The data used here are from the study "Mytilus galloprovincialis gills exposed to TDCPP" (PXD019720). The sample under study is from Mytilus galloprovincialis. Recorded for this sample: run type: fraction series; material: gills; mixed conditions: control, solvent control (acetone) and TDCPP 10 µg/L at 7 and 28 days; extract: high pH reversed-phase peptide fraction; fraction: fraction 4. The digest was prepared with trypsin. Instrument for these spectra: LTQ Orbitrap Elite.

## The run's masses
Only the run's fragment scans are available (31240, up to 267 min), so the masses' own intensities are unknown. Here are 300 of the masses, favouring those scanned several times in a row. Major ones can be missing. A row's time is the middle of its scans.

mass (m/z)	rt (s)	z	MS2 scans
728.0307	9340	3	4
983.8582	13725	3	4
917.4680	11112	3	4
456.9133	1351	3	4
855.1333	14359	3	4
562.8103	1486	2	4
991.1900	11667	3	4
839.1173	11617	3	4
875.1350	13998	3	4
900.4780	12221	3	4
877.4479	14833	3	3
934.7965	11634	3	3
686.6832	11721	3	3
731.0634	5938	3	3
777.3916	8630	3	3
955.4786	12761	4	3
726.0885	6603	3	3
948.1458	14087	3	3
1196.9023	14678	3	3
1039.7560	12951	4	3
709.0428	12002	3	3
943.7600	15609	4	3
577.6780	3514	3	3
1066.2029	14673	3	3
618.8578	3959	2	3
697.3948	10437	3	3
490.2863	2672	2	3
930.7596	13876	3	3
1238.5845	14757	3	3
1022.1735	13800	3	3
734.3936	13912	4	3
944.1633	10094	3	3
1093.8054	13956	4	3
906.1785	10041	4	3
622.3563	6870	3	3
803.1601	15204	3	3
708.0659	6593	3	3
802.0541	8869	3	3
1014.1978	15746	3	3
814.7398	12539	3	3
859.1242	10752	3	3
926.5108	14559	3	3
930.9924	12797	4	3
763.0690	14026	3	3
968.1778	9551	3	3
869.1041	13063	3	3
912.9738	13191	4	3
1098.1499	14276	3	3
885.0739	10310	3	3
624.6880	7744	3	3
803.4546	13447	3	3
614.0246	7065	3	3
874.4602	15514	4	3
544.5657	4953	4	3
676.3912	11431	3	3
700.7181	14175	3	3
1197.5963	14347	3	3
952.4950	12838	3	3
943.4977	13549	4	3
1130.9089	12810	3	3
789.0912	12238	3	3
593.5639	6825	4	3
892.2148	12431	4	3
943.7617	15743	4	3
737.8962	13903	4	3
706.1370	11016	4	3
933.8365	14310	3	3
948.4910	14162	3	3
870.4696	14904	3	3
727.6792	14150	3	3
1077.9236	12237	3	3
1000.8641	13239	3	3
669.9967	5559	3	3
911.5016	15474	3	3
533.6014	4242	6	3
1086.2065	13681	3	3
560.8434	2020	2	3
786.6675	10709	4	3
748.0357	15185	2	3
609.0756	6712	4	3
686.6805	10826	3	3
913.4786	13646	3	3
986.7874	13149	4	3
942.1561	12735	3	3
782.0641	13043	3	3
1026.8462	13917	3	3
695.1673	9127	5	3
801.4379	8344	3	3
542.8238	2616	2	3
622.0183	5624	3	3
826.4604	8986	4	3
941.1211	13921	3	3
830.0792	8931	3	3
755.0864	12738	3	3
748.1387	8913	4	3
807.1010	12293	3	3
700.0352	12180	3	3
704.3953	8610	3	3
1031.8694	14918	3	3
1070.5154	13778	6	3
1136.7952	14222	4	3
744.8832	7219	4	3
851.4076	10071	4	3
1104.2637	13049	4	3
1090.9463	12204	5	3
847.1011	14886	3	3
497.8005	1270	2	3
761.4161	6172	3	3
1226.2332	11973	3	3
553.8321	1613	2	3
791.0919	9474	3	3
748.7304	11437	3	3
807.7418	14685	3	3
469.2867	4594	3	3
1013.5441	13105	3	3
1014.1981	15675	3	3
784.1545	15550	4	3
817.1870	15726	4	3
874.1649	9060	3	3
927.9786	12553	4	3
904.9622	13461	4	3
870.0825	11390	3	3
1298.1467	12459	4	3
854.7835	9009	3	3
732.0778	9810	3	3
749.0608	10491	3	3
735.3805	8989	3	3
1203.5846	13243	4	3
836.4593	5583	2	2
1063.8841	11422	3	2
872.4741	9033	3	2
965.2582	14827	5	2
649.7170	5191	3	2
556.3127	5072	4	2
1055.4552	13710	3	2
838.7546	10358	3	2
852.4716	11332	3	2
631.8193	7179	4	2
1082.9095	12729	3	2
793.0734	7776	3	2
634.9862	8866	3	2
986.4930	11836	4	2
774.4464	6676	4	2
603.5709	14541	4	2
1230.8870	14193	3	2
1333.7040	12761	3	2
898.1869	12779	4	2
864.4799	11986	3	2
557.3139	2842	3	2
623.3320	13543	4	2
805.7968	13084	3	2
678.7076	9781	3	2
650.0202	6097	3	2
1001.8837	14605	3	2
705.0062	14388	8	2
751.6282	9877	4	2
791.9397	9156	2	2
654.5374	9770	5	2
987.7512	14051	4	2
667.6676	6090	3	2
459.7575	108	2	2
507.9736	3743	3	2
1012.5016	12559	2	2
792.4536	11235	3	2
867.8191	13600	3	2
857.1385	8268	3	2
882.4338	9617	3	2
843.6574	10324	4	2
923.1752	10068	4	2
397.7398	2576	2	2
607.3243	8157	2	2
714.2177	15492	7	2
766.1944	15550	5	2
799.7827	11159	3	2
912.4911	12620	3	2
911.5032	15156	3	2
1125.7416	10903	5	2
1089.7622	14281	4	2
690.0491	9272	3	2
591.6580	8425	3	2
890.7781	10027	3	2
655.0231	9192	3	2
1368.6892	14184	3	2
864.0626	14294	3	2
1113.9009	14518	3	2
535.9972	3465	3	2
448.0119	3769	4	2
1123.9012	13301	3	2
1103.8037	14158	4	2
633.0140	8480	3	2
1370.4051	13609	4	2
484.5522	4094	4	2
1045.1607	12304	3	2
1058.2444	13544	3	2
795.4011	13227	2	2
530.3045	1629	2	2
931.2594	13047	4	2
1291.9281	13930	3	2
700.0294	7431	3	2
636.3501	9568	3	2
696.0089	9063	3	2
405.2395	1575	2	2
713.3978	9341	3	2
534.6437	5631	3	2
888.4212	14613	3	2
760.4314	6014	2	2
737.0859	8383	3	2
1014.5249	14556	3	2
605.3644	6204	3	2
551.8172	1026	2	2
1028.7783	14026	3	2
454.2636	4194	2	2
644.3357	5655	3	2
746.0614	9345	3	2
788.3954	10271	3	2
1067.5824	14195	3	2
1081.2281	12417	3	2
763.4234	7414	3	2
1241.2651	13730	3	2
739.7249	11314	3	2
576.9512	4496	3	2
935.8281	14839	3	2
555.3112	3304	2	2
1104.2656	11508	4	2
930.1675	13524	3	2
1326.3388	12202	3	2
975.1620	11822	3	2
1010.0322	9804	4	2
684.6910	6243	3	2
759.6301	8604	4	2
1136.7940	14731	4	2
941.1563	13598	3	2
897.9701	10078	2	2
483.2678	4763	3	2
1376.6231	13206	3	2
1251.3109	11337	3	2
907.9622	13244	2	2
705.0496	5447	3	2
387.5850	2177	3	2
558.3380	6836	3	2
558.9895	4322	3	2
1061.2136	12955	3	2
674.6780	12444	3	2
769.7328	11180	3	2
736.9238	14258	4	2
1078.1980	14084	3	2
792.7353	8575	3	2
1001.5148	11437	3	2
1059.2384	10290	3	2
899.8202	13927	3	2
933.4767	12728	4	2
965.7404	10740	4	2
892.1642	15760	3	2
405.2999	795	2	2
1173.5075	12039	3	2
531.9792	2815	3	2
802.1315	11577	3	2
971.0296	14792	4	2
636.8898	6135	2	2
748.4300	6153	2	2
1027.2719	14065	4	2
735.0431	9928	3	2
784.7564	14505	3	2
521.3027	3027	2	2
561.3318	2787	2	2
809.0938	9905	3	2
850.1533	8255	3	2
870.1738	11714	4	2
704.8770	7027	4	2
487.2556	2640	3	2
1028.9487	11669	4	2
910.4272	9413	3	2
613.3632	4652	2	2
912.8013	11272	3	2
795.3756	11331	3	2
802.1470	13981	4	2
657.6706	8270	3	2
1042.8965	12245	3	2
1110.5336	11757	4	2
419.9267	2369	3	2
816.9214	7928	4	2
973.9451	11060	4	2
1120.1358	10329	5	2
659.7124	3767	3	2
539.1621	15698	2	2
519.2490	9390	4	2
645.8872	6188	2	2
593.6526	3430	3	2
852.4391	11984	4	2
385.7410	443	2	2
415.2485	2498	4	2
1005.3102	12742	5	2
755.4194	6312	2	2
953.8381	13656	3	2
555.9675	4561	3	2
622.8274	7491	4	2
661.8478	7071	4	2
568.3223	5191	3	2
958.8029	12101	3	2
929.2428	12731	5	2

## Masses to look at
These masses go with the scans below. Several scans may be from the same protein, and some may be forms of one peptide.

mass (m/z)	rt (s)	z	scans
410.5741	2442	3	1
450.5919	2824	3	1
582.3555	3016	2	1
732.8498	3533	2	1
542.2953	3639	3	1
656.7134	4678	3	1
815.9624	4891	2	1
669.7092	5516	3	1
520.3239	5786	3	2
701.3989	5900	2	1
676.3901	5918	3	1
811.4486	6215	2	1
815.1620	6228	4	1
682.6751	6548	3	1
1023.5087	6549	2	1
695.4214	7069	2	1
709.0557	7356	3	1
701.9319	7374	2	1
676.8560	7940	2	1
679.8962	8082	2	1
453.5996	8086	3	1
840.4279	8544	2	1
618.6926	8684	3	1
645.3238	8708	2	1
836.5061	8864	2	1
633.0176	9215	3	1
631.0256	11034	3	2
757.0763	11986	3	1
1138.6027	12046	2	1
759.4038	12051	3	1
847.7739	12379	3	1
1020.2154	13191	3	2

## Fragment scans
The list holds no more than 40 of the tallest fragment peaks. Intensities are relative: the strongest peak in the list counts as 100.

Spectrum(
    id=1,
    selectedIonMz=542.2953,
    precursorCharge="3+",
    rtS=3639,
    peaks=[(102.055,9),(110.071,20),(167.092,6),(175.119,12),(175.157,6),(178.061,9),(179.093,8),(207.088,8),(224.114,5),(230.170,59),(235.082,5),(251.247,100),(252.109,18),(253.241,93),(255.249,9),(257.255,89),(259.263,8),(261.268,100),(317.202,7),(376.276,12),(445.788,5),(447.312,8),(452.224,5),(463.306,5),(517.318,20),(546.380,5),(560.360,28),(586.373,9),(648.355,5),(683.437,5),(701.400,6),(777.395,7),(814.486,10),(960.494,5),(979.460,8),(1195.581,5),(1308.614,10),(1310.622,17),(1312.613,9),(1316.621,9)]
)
What each peak is: y1 +R at 175.12, y8 at 1195.58, b1 +[+229.1629]-S at 317.20, b3 +LS at 517.32, b4 +M at 648.36, b5 +E at 777.40, b7 +SD at 979.46, y6-NH3 at 960.49, imm E at 102.06, tag ion at 230.17
Suggested sequence: [+229.1629]-SLSMESDK[+229.1629]NR, probability 90%

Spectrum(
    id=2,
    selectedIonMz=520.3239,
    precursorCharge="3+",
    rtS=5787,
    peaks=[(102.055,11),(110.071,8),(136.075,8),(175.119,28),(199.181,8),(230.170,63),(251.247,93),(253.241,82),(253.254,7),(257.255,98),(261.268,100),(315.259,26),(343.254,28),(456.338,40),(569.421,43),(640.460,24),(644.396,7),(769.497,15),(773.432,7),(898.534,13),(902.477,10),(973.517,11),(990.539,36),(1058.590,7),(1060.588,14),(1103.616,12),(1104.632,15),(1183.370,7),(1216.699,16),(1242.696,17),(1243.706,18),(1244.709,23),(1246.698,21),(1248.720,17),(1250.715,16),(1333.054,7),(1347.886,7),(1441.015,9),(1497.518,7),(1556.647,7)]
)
What each peak is: y1 +R at 175.12, y6 at 990.54, y7 +L at 1103.62, y8 +L at 1216.70, b1 +[+229.1629]-I at 343.25, b2 +L at 456.34, b3 +L at 569.42, b4 +A at 640.46, b5 +E at 769.50, b6 +E at 898.53, y3-NH3 at 644.40, y4-NH3 at 773.43, y5-NH3 at 902.48, y6-NH3 at 973.52, a1 at 315.26, imm E at 102.06, tag ion at 230.17
Suggested sequence: [+229.1629]-ILLAEEEK[+229.1629]R, probability 99%

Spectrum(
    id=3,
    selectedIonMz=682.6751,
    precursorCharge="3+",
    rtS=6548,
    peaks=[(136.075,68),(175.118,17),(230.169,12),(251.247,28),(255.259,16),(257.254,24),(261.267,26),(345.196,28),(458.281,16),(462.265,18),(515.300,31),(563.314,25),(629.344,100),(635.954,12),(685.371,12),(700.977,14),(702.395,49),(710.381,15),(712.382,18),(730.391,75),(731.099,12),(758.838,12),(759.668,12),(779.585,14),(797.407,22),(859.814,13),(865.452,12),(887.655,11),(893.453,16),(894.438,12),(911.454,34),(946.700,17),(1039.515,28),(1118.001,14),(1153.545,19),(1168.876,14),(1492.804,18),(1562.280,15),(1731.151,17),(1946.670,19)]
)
What each peak is: y1 +R at 175.12, y4 +STV at 462.27, y5 +T at 563.31, y6 +F at 710.38, y7 +S at 797.41, y8 +N at 911.45, y9 +Q at 1039.52, b1 +[+229.1629]-D at 345.20, b2 +I at 458.28, b3 +G at 515.30, b4 +N at 629.34, b5 +T at 730.39, b6 +Y at 893.45, b5-H2O at 712.38, a5 at 702.40, imm Y at 136.08, tag ion at 230.17
Suggested sequence: [+229.1629]-DIGNTYNQNSFTSTVR, probability 99%

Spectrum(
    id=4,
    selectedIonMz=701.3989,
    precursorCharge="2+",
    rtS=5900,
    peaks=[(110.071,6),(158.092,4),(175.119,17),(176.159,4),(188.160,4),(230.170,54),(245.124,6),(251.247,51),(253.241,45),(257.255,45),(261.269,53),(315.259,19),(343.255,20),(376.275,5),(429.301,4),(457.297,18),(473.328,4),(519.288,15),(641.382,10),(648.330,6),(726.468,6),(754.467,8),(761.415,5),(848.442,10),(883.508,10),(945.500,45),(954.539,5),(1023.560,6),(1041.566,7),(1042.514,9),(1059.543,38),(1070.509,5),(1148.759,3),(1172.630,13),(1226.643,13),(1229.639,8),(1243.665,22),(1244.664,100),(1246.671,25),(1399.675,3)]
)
What each peak is: y1 +R at 175.12, y5 at 519.29, y6 +E at 648.33, y7 +I at 761.42, y8 +S at 848.44, y9 +P at 945.50, y10 +N at 1059.54, b1 +[+229.1629]-L at 343.26, b2 +N at 457.30, b4 +PS at 641.38, b5 +I at 754.47, b6 +E at 883.51, b7 +A at 954.54, y1-NH3 at 158.09, y2-NH3 at 245.12, y10-NH3 at 1042.51, b8-H2O at 1023.56, a1 at 315.26, a2 at 429.30, a5 at 726.47, tag ion at 230.17
Suggested sequence: [+229.1629]-LNPSIEASVSR, probability 99%

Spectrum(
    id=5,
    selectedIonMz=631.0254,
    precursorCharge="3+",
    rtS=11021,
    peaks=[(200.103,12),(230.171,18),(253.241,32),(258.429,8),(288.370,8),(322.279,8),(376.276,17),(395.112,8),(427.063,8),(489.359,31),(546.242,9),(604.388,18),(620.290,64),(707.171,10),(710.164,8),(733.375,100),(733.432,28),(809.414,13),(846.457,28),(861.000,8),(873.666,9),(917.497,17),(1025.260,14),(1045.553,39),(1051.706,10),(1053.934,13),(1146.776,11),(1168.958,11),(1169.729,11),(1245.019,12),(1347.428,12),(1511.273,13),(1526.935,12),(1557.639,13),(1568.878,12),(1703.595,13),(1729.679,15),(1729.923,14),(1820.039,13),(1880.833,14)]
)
What each peak is: y1 +K[+229.1629] at 376.28, y2 +L at 489.36, y3 +D at 604.39, y4 +E at 733.43, b3 +[+229.1629]-C[+57.0215]TE at 620.29, b4 +L at 733.38, b5 +I at 846.46, b6 +A at 917.50, b7 +Q at 1045.55, internal AQ at 200.10, tag ion at 230.17
Suggested sequence: [+229.1629]-C[+57.0215]TELIAQLEDLK[+229.1629], probability 99%

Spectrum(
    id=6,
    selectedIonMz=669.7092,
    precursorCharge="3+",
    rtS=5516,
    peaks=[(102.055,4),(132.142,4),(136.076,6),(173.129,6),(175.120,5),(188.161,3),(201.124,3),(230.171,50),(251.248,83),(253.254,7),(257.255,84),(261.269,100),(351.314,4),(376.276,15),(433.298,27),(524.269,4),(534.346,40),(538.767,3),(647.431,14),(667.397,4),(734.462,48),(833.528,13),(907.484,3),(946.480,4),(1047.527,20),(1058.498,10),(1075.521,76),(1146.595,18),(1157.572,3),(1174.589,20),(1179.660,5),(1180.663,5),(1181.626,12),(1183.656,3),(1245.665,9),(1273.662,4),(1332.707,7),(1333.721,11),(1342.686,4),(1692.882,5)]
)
What each peak is: y1 +K[+229.1629] at 376.28, y2 +G at 433.30, y3 +T at 534.35, y4 +L at 647.43, y5 +S at 734.46, y6 +V at 833.53, b7 at 946.48, b8 +E at 1075.52, b9 +V at 1174.59, b10 +V at 1273.66, b8-NH3 at 1058.50, b9-NH3 at 1157.57, b11-H2O at 1342.69, a8 at 1047.53, a9 at 1146.60, a10 at 1245.67, imm E at 102.06, tag ion at 230.17
Suggested sequence: [+229.1629]-ARDESTGEVVSLTGK[+229.1629], probability 99%

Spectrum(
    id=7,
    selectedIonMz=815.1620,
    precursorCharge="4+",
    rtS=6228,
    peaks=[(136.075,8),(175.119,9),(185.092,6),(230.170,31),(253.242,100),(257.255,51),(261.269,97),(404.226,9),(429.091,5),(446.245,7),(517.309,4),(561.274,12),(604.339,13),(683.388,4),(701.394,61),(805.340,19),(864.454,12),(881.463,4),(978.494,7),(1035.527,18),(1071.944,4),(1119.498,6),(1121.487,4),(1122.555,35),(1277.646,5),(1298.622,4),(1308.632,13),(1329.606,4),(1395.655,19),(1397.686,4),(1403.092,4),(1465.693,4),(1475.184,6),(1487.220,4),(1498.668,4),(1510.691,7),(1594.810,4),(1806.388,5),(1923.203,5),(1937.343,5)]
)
What each peak is: y1 +R at 175.12, y4 +ATG at 404.23, y5 +I at 517.31, y6 +S at 604.34, y7 +P at 701.39, y8 +Y at 864.45, y9 +N at 978.49, y10 +G at 1035.53, y11 +S at 1122.56, y12 +W at 1308.63, y13 +S at 1395.66, b2 +[+229.1629]-TD at 446.25, b3 +D at 561.27, b5 +ED at 805.34, b7 +K[+229.1629]D at 1277.65, y7-H2O at 683.39, y21-H2O(2+) at 1397.69, internal PS at 185.09, imm Y at 136.08, tag ion at 230.17
Suggested sequence: [+229.1629]-TDDEDK[+229.1629]DNK[+229.1629]NSWSGNYPSIATGR, probability 99%

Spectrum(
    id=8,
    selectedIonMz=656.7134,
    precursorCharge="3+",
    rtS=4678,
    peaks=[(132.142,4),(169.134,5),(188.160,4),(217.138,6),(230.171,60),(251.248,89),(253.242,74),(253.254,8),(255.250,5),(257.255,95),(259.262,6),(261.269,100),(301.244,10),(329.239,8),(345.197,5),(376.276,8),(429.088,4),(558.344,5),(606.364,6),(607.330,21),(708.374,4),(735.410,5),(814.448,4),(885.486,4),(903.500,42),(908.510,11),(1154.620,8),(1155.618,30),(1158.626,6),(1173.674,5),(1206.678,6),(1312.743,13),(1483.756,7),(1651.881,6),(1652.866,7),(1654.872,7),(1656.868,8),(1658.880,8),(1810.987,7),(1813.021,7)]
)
What each peak is: y1 +K[+229.1629] at 376.28, y3 +TE at 606.36, y4 +E at 735.41, y6 +PA at 903.50, b1 +[+229.1629]-V at 329.24, b3 +YD at 607.33, b4 +T at 708.37, y6-H2O at 885.49, a1 at 301.24, tag ion at 230.17
Suggested sequence: [+229.1629]-VYDTK[+229.1629]PAETEK[+229.1629], probability 90%

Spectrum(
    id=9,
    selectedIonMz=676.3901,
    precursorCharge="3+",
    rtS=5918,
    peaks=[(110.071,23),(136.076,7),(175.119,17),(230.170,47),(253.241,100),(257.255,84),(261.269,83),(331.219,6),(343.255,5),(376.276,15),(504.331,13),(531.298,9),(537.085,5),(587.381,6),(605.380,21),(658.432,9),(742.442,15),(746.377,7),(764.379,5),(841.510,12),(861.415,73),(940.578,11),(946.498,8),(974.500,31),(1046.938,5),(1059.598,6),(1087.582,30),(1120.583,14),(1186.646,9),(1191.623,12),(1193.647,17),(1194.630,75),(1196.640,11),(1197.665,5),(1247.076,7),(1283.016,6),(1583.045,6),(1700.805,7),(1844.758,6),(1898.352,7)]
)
What each peak is: y1 +K[+229.1629] at 376.28, y2 +Q at 504.33, y3 +T at 605.38, y4 +H at 742.44, y5 +V at 841.51, y6 +V at 940.58, b3 +[+229.1629]-EAT at 531.30, b6 +SQD at 861.42, b7 +L at 974.50, b8 +L at 1087.58, b9 +V at 1186.65, a1 at 331.22, a7 at 946.50, imm H at 110.07, tag ion at 230.17
Suggested sequence: [+229.1629]-EATSQDLLVVHTQK[+229.1629], probability 99%

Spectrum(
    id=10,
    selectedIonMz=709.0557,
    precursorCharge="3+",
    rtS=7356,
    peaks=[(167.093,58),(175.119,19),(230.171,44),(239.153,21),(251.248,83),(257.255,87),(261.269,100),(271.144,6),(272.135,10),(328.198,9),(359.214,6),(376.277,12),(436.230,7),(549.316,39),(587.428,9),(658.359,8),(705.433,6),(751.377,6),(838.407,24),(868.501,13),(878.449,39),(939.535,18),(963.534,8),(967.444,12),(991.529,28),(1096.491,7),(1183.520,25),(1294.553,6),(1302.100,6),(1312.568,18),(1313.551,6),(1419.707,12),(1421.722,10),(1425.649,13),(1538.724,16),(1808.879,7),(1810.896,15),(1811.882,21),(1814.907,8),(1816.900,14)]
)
What each peak is: y1 +R at 175.12, y3 +FN at 436.23, y4 +L at 549.32, y6 +SD at 751.38, y7 +S at 838.41, y8 +E at 967.44, y9 +E at 1096.49, y10 +S at 1183.52, y11 +E at 1312.57, y12 +L at 1425.65, y13 +L at 1538.72, b1 +[+229.1629]-K[+229.1629] at 587.43, y2-NH3 at 272.14, y11-H2O at 1294.55, tag ion at 230.17
Suggested sequence: [+229.1629]-K[+229.1629]LLESEESSDLFNR, probability 99%

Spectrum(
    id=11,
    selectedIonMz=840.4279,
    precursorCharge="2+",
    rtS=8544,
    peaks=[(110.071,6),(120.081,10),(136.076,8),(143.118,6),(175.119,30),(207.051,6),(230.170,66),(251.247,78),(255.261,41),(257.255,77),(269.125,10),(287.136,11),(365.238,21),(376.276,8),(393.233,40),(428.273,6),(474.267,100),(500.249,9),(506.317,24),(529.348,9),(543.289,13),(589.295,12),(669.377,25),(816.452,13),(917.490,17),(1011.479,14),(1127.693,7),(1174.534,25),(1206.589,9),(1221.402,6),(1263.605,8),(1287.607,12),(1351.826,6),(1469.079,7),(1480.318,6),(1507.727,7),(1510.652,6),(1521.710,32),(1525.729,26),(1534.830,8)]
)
What each peak is: y1 +R at 175.12, y4 +GIE at 474.27, y5 +N[+0.9840] at 589.30, y9 at 1011.48, y10 +Y at 1174.53, y11 +I at 1287.61, b1 +[+229.1629]-Y at 393.23, b2 +I at 506.32, b3 +Y at 669.38, b4 +F at 816.45, b5 +T at 917.49, b8 +SSN[+0.9840] at 1206.59, b9 +G at 1263.61, y2-NH3 at 287.14, a1 at 365.24, imm F at 120.08, imm Y at 136.08, tag ion at 230.17
Suggested sequence: [+229.1629]-YIYFTSSN[+0.9840]GIER, probability 99%

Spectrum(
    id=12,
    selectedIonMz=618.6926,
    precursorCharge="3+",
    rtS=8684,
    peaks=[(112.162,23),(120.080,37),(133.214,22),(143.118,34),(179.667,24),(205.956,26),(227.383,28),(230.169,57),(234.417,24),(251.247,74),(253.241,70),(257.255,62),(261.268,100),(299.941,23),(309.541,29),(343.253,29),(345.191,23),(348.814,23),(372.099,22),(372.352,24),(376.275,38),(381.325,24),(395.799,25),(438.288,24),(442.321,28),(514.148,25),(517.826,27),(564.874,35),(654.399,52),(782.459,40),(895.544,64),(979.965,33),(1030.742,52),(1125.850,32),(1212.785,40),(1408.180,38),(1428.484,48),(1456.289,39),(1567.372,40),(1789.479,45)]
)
What each peak is: y1 +K[+229.1629] at 376.28, b1 +[+229.1629]-L at 343.25, b2 +V at 442.32, b4 +PD at 654.40, b5 +Q at 782.46, b6 +L at 895.54, tag ion at 230.17
Suggested sequence: [+229.1629]-LVPDQLPEEVEK[+229.1629], probability 99%

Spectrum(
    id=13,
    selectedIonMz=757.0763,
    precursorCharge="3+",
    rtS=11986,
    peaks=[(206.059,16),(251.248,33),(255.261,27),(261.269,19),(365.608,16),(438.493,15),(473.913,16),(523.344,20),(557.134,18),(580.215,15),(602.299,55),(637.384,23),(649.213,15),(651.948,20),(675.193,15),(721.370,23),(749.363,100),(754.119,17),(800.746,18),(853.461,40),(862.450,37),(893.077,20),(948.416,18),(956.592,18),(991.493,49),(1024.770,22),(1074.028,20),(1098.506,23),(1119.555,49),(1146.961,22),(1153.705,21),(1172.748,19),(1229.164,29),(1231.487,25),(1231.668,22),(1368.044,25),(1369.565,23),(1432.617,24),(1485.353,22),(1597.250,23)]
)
What each peak is: y2 +FK[+229.1629] at 523.34, y3 +N at 637.38, y5 +SE at 853.46, b3 +[+229.1629]-EDQ at 602.30, b4 +F at 749.36, b5 +L at 862.45, b6 +E at 991.49, b7 +Q at 1119.56, a4 at 721.37
Suggested sequence: [+229.1629]-EDQFLEQLALSENFK[+229.1629], probability 99%

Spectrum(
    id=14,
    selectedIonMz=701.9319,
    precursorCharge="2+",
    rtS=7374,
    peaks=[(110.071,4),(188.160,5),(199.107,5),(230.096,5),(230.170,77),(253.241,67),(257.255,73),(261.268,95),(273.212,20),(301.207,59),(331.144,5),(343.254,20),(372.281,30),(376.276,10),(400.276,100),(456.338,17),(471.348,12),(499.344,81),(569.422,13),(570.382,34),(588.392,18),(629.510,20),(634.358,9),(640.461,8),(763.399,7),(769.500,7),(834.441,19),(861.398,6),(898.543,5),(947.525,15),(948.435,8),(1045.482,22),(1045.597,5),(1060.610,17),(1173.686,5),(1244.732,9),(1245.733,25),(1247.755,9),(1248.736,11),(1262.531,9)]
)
Against scan 2, the neutral mass is about 156.10 Da lighter. The peaks in common include scan 2's b1, b2, b3, b4, b5 and b6. Moved by the same mass: that scan's y6 to 834.44 (y5 here), y7 to 947.53 (y6 here), y8 to 1060.61 (y7 here).
What each peak is: y1 +K[+229.1629] at 376.28, y3 +EE at 634.36, y4 +E at 763.40, y5 +A at 834.44, y6 +L at 947.53, y7 +L at 1060.61, b1 +[+229.1629]-I at 343.25, b2 +L at 456.34, b3 +L at 569.42, b4 +A at 640.46, b5 +E at 769.50, b6 +E at 898.54, tag ion at 230.17
Suggested sequence: [+229.1629]-ILLAEEEK[+229.1629], probability 99%

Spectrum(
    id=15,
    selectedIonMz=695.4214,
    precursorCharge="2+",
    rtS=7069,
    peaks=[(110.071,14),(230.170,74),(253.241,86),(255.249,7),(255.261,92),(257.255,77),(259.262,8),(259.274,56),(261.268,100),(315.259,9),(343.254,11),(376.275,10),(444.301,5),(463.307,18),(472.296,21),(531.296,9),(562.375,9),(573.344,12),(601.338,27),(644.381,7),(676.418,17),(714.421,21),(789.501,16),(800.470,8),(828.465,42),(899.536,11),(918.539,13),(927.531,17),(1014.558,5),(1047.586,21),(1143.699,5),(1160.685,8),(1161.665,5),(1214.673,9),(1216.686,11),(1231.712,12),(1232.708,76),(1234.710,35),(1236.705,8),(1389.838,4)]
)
What each peak is: y1 +K[+229.1629] at 376.28, y2 +S at 463.31, y3 +V at 562.38, y4 +N at 676.42, y5 +L at 789.50, y6 +E at 918.54, y7 +E at 1047.59, b1 +[+229.1629]-L at 343.25, b2 +E at 472.30, b3 +E at 601.34, b4 +L at 714.42, b5 +N at 828.47, b6 +V at 927.53, b7 +S at 1014.56, a1 at 315.26, a2 at 444.30, a3 at 573.34, a5 at 800.47, a6 at 899.54, prec at 1389.84, tag ion at 230.17
Suggested sequence: [+229.1629]-LEELNVSK[+229.1629], probability 99%

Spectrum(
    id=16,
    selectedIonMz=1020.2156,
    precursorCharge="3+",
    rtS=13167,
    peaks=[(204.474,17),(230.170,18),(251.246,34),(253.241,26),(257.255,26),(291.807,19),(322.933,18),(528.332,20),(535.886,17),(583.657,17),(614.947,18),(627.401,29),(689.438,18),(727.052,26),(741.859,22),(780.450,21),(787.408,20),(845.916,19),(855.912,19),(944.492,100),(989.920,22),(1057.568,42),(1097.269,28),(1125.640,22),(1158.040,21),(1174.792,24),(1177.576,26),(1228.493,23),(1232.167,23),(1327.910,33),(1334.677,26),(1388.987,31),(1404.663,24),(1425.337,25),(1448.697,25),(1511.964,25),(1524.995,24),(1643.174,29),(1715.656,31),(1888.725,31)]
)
What each peak is: y10 at 1448.70, b3 +[+229.1629]-GQL at 528.33, b4 +V at 627.40, b7 +SDD at 944.49, b8 +L at 1057.57, tag ion at 230.17
Suggested sequence: [+229.1629]-GQLVSDDLVVELIDENLGK[+229.1629]PMC[+57.0215]R, probability 60%

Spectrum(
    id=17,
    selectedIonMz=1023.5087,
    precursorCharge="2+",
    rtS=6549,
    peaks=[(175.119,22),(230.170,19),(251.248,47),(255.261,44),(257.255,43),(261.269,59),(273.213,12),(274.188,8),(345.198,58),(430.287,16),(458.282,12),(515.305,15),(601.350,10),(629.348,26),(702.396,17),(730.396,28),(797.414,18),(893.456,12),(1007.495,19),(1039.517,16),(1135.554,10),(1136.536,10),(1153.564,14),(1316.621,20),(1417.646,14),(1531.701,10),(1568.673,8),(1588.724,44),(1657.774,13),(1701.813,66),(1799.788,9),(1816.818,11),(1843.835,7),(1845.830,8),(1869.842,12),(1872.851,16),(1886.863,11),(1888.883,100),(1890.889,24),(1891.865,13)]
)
Same neutral mass as scan 3, at another charge and at about the same time. Recurring here: scan 3's b2, b3, b4, b5, b6, y1, y7 and y9.
What each peak is: y1 +R at 175.12, y2 +V at 274.19, y7 at 797.41, y9 +QN at 1039.52, y10 +N at 1153.56, y11 +Y at 1316.62, y12 +T at 1417.65, y13 +N at 1531.70, y14 +G at 1588.72, y15 +I at 1701.81, b1 +[+229.1629]-D at 345.20, b2 +I at 458.28, b3 +G at 515.31, b4 +N at 629.35, b5 +T at 730.40, b6 +Y at 893.46, b7 +N at 1007.50, b8 +Q at 1135.55, y10-NH3 at 1136.54, a2 at 430.29, a4 at 601.35, a5 at 702.40, tag ion at 230.17
Suggested sequence: [+229.1629]-DIGNTYNQNSFTSTVR, probability 99%

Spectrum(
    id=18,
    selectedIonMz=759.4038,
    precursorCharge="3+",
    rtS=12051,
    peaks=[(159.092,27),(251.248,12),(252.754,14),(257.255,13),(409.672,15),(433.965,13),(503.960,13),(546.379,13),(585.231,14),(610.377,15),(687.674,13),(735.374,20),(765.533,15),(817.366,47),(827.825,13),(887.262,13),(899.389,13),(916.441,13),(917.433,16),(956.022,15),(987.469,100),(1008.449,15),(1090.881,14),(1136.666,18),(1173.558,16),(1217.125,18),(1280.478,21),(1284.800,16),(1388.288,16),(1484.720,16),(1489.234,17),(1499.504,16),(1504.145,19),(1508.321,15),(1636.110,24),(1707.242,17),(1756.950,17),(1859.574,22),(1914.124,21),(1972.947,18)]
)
What each peak is: y3 +GIK[+229.1629] at 546.38, b5 at 817.37, b6 +V at 916.44, b7 +A at 987.47, b8 +W at 1173.56, imm W at 159.09
Suggested sequence: [+229.1629]-GWNDDVAWVTLEDGIK[+229.1629], probability 90%

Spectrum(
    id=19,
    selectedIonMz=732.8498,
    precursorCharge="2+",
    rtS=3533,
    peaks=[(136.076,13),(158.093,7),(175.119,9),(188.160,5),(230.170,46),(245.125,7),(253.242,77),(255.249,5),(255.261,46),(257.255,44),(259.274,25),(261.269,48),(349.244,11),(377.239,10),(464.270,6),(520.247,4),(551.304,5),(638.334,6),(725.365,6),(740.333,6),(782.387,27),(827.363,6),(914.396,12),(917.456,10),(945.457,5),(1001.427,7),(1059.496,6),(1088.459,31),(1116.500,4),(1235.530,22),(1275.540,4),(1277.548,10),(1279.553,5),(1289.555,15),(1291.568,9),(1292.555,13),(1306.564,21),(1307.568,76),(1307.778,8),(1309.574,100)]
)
What each peak is: y1 +R at 175.12, y6 at 520.25, y8 +GY at 740.33, y9 +S at 827.36, y10 +S at 914.40, y11 +S at 1001.43, y12 +S at 1088.46, b1 +[+229.1629]-F at 377.24, b2 +S at 464.27, b3 +S at 551.30, b4 +S at 638.33, b5 +S at 725.37, b6 +G at 782.39, b7 +Y at 945.46, b9 +GG at 1059.50, y1-NH3 at 158.09, y2-NH3 at 245.13, a1 at 349.24, a7 at 917.46, imm Y at 136.08, tag ion at 230.17
Suggested sequence: [+229.1629]-FSSSSGYGGGSSR, probability 99%

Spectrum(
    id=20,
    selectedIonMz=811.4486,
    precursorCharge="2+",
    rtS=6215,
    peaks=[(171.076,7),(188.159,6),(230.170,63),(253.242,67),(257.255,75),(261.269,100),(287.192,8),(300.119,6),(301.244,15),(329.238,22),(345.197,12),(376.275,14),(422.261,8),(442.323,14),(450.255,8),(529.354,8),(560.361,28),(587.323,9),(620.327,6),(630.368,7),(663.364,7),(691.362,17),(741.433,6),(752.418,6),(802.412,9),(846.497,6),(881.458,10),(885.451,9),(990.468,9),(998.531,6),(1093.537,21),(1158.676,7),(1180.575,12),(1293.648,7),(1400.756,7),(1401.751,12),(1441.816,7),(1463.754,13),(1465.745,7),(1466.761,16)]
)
What each peak is: y1 +K[+229.1629] at 376.28, y5 at 752.42, y6 +E at 881.46, y8 +PD at 1093.54, y9 +S at 1180.58, y10 +I at 1293.65, b1 +[+229.1629]-V at 329.24, b2 +I at 442.32, b3 +S at 529.35, b5 +PD at 741.43, a1 at 301.24, internal SPD at 300.12, tag ion at 230.17
Suggested sequence: [+229.1629]-VISPDETGSMK[+229.1629], probability 90%

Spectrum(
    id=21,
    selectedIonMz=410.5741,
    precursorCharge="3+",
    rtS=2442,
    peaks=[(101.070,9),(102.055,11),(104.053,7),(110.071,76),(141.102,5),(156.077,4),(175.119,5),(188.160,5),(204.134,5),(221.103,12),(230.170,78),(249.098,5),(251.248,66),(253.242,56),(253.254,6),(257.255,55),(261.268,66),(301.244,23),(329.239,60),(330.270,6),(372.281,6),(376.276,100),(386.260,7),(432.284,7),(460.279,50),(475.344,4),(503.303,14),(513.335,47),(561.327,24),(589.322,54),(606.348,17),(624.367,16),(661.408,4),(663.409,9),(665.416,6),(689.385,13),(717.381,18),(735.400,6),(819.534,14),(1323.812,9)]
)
What each peak is: none
Suggested sequence: no confident match

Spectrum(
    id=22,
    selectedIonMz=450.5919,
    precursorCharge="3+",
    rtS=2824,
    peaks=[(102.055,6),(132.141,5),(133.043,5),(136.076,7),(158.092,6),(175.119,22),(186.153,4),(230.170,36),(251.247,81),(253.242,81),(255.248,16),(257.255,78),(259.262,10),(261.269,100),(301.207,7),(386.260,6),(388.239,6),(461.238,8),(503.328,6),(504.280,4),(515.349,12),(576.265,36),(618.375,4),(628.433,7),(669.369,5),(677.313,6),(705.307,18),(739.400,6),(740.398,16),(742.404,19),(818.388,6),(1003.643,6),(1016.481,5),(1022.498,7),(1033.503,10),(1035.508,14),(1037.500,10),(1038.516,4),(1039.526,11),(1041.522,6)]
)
What each peak is: y1 +R at 175.12, b1 +[+229.1629]-A at 301.21, b2 +C[+57.0215] at 461.24, b3 +D at 576.27, b4 +E at 705.31, b5 +L at 818.39, y1-NH3 at 158.09, y2-NH3 at 515.35, y3-NH3 at 628.43, a4 at 677.31, imm E at 102.06, imm C(cam) at 133.04, tag ion at 230.17
Suggested sequence: [+229.1629]-AC[+57.0215]DELK[+229.1629]R, probability 99%

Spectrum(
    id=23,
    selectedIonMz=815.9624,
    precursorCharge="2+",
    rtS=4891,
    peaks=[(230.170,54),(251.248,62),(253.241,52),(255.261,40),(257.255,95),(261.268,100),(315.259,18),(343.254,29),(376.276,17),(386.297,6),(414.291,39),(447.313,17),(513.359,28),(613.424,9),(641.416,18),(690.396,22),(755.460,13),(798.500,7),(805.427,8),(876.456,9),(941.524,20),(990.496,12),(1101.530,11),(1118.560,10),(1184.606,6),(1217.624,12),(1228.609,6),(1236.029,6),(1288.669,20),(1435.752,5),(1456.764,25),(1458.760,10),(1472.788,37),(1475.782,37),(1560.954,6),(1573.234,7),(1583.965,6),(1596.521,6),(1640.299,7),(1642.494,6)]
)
What each peak is: y1 +K[+229.1629] at 376.28, y2 +A at 447.31, y4 +NE at 690.40, y5 +D at 805.43, y6 +A at 876.46, y7 +N at 990.50, y8 +Q at 1118.56, y9 +V at 1217.62, y10 +A at 1288.67, b1 +[+229.1629]-L at 343.25, b2 +A at 414.29, b3 +V at 513.36, b4 +Q at 641.42, b5 +N at 755.46, b7 +AD at 941.52, b9 +NE at 1184.61, y8-NH3 at 1101.53, a1 at 315.26, a2 at 386.30, a4 at 613.42, tag ion at 230.17
Suggested sequence: [+229.1629]-LAVQNADNEAK[+229.1629], probability 99%

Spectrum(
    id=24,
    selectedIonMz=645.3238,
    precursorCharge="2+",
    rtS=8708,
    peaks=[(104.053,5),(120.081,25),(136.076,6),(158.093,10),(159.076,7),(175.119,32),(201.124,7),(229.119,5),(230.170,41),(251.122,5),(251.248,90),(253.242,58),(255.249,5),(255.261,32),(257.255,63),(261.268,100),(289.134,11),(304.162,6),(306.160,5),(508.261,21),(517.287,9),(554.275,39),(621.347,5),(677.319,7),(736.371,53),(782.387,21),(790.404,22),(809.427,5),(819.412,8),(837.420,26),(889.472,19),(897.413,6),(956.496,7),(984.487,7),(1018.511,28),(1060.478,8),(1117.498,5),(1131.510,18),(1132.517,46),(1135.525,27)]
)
What each peak is: y1 +R at 175.12, y2 +M at 306.16, y4 +TF at 554.28, y6 +LD at 782.39, y7 +D at 897.41, b2 +[+229.1629]-YD at 508.26, b3 +L at 621.35, b4 +D at 736.37, b5 +T at 837.42, b6 +F at 984.49, y1-NH3 at 158.09, y2-NH3 at 289.13, b5-H2O at 819.41, a5 at 809.43, a6 at 956.50, imm M at 104.05, imm F at 120.08, imm Y at 136.08, tag ion at 230.17
Suggested sequence: [+229.1629]-YDLDTFMR, probability 99%

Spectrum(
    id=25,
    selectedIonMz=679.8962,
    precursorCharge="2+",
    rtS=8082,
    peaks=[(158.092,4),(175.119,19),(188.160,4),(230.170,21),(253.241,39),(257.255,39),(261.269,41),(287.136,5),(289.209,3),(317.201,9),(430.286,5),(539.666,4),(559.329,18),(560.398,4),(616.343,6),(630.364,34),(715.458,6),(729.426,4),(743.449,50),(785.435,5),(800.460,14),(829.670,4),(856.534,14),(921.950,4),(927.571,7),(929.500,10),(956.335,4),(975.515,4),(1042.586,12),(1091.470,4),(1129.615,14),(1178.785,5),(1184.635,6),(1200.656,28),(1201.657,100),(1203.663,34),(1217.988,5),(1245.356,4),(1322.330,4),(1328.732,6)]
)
What each peak is: y1 +R at 175.12, y5 at 616.34, y6 +L at 729.43, y7 +A at 800.46, y8 +E at 929.50, y9 +L at 1042.59, b1 +[+229.1629]-S at 317.20, b2 +L at 430.29, b3 +E at 559.33, b4 +A at 630.36, b5 +L at 743.45, b6 +I at 856.53, b7 +A at 927.57, y1-NH3 at 158.09, y2-NH3 at 287.14, a1 at 289.21, a5 at 715.46, tag ion at 230.17
Suggested sequence: [+229.1629]-SLEALIAQER, probability 99%

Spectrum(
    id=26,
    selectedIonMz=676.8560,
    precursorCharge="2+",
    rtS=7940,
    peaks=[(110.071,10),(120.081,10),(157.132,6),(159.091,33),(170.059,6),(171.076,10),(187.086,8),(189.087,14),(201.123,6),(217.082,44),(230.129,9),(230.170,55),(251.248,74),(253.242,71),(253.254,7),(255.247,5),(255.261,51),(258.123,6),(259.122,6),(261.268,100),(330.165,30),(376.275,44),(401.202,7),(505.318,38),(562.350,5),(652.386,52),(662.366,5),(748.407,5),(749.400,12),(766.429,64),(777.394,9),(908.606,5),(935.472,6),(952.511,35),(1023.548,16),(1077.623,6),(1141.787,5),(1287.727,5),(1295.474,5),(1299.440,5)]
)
What each peak is: y1 +K[+229.1629] at 376.28, y2 +E at 505.32, y3 +F at 652.39, y4 +N at 766.43, y5 +W at 952.51, y6 +A at 1023.55, b2 +TD at 217.08, b3 +I at 330.17, b4 +A at 401.20, y4-NH3 at 749.40, a2 at 189.09, internal AW-CO at 230.13, internal AW at 258.12, imm F at 120.08, imm W at 159.09, tag ion at 230.17
Suggested sequence: TDIAWNFEK[+229.1629], probability 99%

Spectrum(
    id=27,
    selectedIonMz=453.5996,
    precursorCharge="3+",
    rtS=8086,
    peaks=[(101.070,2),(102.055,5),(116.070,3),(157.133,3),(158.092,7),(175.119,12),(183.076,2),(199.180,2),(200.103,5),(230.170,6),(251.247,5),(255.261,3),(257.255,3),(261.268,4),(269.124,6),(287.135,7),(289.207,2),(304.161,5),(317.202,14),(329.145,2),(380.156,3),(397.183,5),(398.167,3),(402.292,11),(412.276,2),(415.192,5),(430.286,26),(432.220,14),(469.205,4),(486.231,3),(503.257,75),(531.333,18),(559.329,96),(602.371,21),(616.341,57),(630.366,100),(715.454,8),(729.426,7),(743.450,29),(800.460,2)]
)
Same neutral mass as scan 25, at another charge and at about the same time. Shared peaks include that scan's b2, b3, b4, b5, y1, y5, y6 and y7.
What each peak is: y1 +R at 175.12, y2 +E at 304.16, y3 +Q at 432.22, y4 +A at 503.26, y5 +I at 616.34, y6 +L at 729.43, y7 +A at 800.46, b1 +[+229.1629]-S at 317.20, b2 +L at 430.29, b3 +E at 559.33, b4 +A at 630.37, b5 +L at 743.45, y1-NH3 at 158.09, y2-NH3 at 287.14, y3-NH3 at 415.19, y4-NH3 at 486.23, b2-H2O at 412.28, a1 at 289.21, a2 at 402.29, a3 at 531.33, a4 at 602.37, a5 at 715.45, internal AQ at 200.10, internal AQE at 329.15, imm Q at 101.07, imm E at 102.06, tag ion at 230.17
Suggested sequence: [+229.1629]-SLEALIAQER, probability 99%

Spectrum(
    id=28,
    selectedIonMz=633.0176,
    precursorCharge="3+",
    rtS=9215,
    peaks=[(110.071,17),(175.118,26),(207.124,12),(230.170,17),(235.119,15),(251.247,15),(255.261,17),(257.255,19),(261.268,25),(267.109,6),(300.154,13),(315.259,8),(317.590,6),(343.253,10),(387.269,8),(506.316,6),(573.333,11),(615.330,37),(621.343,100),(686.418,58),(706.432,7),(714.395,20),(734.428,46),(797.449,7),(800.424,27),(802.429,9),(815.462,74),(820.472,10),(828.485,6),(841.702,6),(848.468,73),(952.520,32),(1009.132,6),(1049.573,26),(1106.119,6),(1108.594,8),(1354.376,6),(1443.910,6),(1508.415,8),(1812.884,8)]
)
What each peak is: y1 +R at 175.12, y3 +LV at 387.27, y5 +GE at 573.33, y6 +I at 686.42, y7 +E at 815.46, y8 +H at 952.52, y9 +P at 1049.57, b1 +[+229.1629]-L at 343.25, b2 +Y at 506.32, b3 +D at 621.34, b4 +L at 734.43, b5 +N at 848.47, y7-H2O at 797.45, a1 at 315.26, a4 at 706.43, a5 at 820.47, internal PH-CO at 207.12, internal PH at 235.12, internal HE at 267.11, internal EIG at 300.15, imm H at 110.07, tag ion at 230.17
Suggested sequence: [+229.1629]-LYDLNPHEIGELVR, probability 99%

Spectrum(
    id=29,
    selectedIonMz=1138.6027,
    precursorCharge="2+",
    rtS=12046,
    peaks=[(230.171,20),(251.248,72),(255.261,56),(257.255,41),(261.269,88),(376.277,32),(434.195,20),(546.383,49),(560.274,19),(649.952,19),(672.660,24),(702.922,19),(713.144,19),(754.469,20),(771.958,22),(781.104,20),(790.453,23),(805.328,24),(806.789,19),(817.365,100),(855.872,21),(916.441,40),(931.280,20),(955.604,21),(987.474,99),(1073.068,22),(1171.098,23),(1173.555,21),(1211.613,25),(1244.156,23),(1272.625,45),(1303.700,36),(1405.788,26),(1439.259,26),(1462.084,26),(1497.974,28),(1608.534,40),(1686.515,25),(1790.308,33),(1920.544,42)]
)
Same neutral mass as scan 18, in a different charge state and at about the same time. The peaks in common include scan 18's b5, b6, b7, b8 and y3.
What each peak is: y1 +K[+229.1629] at 376.28, y3 +GI at 546.38, y5 +ED at 790.45, b5 at 817.37, b6 +V at 916.44, b7 +A at 987.47, b8 +W at 1173.56, b9 +V at 1272.63, tag ion at 230.17
Suggested sequence: [+229.1629]-GWNDDVAWVTLEDGIK[+229.1629], probability 99%

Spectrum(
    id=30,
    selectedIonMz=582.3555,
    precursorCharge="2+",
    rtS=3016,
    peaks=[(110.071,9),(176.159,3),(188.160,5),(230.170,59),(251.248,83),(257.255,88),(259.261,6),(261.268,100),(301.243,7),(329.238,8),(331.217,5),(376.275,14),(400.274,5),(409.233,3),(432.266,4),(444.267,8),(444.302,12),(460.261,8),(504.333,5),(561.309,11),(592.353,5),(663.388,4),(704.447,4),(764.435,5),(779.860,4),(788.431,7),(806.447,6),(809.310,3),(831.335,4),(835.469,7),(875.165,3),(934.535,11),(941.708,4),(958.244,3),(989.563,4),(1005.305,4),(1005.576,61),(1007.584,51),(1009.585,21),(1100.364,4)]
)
What each peak is: y1 +K[+229.1629] at 376.28, y3 +SE at 592.35, y4 +A at 663.39, y5 +T at 764.44, y6 +A at 835.47, b1 +[+229.1629]-V at 329.24, b2 +A at 400.27, b6 at 788.43, y6-H2O(2+) at 409.23, a1 at 301.24, tag ion at 230.17
Suggested sequence: [+229.1629]-VATASEK[+229.1629], probability 90%

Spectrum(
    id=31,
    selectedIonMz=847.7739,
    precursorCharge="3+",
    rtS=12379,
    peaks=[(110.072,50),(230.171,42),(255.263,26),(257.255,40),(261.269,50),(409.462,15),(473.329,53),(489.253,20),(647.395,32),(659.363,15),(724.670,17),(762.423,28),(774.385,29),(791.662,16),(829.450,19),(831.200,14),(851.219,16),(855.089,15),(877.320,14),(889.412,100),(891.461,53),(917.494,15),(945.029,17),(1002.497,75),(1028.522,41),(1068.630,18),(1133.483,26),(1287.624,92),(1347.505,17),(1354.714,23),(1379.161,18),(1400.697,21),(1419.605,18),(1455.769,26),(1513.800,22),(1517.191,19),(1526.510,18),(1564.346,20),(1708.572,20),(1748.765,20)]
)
What each peak is: y2 +PK[+229.1629] at 473.33, y4 +SS at 647.40, y5 +D at 762.42, y6 +E at 891.46, y7 +H at 1028.52, b3 +[+229.1629]-GSD at 489.25, b5 +GL at 659.36, b6 +D at 774.39, b7 +D at 889.41, b8 +L at 1002.50, b11 +LGD at 1287.62, b12 +L at 1400.70, b13 +L at 1513.80, imm H at 110.07, tag ion at 230.17
Suggested sequence: [+229.1629]-GSDGLDDLLGDLLHEDSSPK[+229.1629], probability 99%

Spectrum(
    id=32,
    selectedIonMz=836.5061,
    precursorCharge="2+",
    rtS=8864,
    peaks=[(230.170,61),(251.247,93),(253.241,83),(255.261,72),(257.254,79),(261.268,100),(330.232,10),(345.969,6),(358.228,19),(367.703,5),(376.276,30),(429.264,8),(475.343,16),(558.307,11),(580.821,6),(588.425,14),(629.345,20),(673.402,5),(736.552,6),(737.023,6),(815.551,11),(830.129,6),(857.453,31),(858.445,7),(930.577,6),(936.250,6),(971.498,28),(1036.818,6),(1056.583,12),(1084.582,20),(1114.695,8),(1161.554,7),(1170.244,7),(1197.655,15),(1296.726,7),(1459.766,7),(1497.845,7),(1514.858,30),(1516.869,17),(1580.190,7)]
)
What each peak is: y1 +K[+229.1629] at 376.28, y2 +V at 475.34, y3 +L at 588.43, y5 +NL at 815.55, y6 +D at 930.58, y8 +AL at 1114.70, b1 +[+229.1629]-Q at 358.23, b2 +A at 429.26, b3 +E at 558.31, b4 +A at 629.35, b6 +LD at 857.45, b7 +N at 971.50, b8 +L at 1084.58, b9 +L at 1197.66, b10 +V at 1296.73, a1 at 330.23, a8 at 1056.58, tag ion at 230.17
Suggested sequence: [+229.1629]-QAEALDNLLVK[+229.1629], probability 99%

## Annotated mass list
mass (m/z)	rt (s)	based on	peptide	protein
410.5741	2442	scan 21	unknown	-
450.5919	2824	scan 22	[+229.1629]-AC[+57.0215]DELK[+229.1629]R	ZMYND11 (A0A8B6BFZ3)
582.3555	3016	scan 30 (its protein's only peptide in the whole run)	[+229.1629]-VATASEK[+229.1629]	Autophagy-related protein 18 (A0A8B6CE40) (rests on one peptide)
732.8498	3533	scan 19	[+229.1629]-FSSSSGYGGGSSR	KRT9 of Homo sapiens (or a close relative), a contaminant
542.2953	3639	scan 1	[+229.1629]-SLSMESDK[+229.1629]NR	IF rod domain-containing protein (A0A8B6FYZ0)
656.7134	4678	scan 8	[+229.1629]-VYDTK[+229.1629]PAETEK[+229.1629]	ZMYND11 (A0A8B6BFZ3)
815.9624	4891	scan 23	[+229.1629]-LAVQNADNEAK[+229.1629]	protein-glutamine gamma-glutamyltransferase (A0A8B6FD26)
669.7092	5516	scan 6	[+229.1629]-ARDESTGEVVSLTGK[+229.1629]	U5 small nuclear ribonucleoprotein 200 kDa helicase (A0A8B6CVL6)
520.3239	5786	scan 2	[+229.1629]-ILLAEEEK[+229.1629]R	IF rod domain-containing protein (A0A8B6FYZ0)
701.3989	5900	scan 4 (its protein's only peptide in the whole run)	[+229.1629]-LNPSIEASVSR	Non-homologous end-joining factor 1 (A0A8B6CY54) (rests on one peptide)
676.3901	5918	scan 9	[+229.1629]-EATSQDLLVVHTQK[+229.1629]	Histone deacetylase 11 (A0A8B6DMI9)
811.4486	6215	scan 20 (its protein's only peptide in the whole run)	[+229.1629]-VISPDETGSMK[+229.1629]	a variant or close relative of Poly [ADP-ribose] polymerase (A0A8B6D7V5) (rests on one peptide)
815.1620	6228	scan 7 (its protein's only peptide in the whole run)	[+229.1629]-TDDEDK[+229.1629]DNK[+229.1629]NSWSGNYPSIATGR	Apextrin C-terminal domain-containing protein (A0A8B6EPD9) (rests on one peptide)
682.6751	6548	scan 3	[+229.1629]-DIGNTYNQNSFTSTVR	IF rod domain-containing protein (A0A8B6FYZ0)
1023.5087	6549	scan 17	[+229.1629]-DIGNTYNQNSFTSTVR	IF rod domain-containing protein (A0A8B6FYZ0)
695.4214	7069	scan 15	[+229.1629]-LEELNVSK[+229.1629]	IF rod domain-containing protein (A0A8B6FYZ0)
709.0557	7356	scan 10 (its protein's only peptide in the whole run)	[+229.1629]-K[+229.1629]LLESEESSDLFNR	Uncharacterized protein (A0A8B6BJB1) (rests on one peptide)
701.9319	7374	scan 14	[+229.1629]-ILLAEEEK[+229.1629]	IF rod domain-containing protein (A0A8B6FYZ0)
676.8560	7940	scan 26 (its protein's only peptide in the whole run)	TDIAWNFEK[+229.1629]	Glutathione peroxidase (F1DRM2) (rests on one peptide)
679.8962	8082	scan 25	[+229.1629]-SLEALIAQER	IF rod domain-containing protein (A0A8B6FYZ0)
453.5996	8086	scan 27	[+229.1629]-SLEALIAQER	IF rod domain-containing protein (A0A8B6FYZ0)
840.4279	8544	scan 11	[+229.1629]-YIYFTSSN[+0.9840]GIER	EGF-like domain-containing protein (A0A8B6BRB5)
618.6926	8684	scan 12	[+229.1629]-LVPDQLPEEVEK[+229.1629]	Cytosolic nonspecific dipeptidase (A0A8B6GU63)
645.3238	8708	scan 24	[+229.1629]-YDLDTFMR	EGF-like domain-containing protein (A0A8B6BRB5)
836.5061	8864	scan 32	[+229.1629]-QAEALDNLLVK[+229.1629]	Adenylate kinase (A0A8B6GKD6)
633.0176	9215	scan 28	[+229.1629]-LYDLNPHEIGELVR	U5 small nuclear ribonucleoprotein 200 kDa helicase (A0A8B6CVL6)
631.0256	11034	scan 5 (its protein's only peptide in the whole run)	[+229.1629]-C[+57.0215]TELIAQLEDLK[+229.1629]	Uncharacterized protein (A0A8B6FLN9) (rests on one peptide)
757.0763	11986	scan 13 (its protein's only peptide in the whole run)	[+229.1629]-EDQFLEQLALSENFK[+229.1629]	VWFA domain-containing protein (A0A8B6F364) (rests on one peptide)
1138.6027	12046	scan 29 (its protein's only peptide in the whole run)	[+229.1629]-GWNDDVAWVTLEDGIK[+229.1629]	Thioredoxin domain-containing protein 12 (A0A8B6BXD2) (rests on one peptide)
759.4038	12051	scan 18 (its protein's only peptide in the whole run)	[+229.1629]-GWNDDVAWVTLEDGIK[+229.1629]	Thioredoxin domain-containing protein 12 (A0A8B6BXD2) (rests on one peptide)
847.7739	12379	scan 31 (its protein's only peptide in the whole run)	[+229.1629]-GSDGLDDLLGDLLHEDSSPK[+229.1629]	Fas-binding factor 1 (A0A8B6DE39) (rests on one peptide)
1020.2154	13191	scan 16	[+229.1629]-GQLVSDDLVVELIDENLGK[+229.1629]PMC[+57.0215]R (uncertain)	Adenylate kinase (A0A8B6GKD6), if the peptide is right

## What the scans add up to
- Scans 1, 2, 3, 14, 15, 17, 25 and 27: 6 peptides of IF rod domain-containing protein (MGAL_10B045472, A0A8B6FYZ0). These scans cover residues 84-99, 191-200, 398-407, 432-439 and 454-462 of its 519 residues.
- Scans 6 and 28: 2 peptides of U5 small nuclear ribonucleoprotein 200 kDa helicase (MGAL_10B073814, A0A8B6CVL6). These scans cover residues 32-46 and 1156-1169 of its 1992 residues.
- Scans 8 and 22: 2 peptides of ZMYND11 (MGAL_10B028876, A0A8B6BFZ3). These scans cover residues 44-54 and 330-336 of its 616 residues.
- Scans 11 and 24: 2 peptides of EGF-like domain-containing protein (MGAL_10B062328, A0A8B6BRB5). These scans cover residues 155-166 and 248-255 of its 330 residues.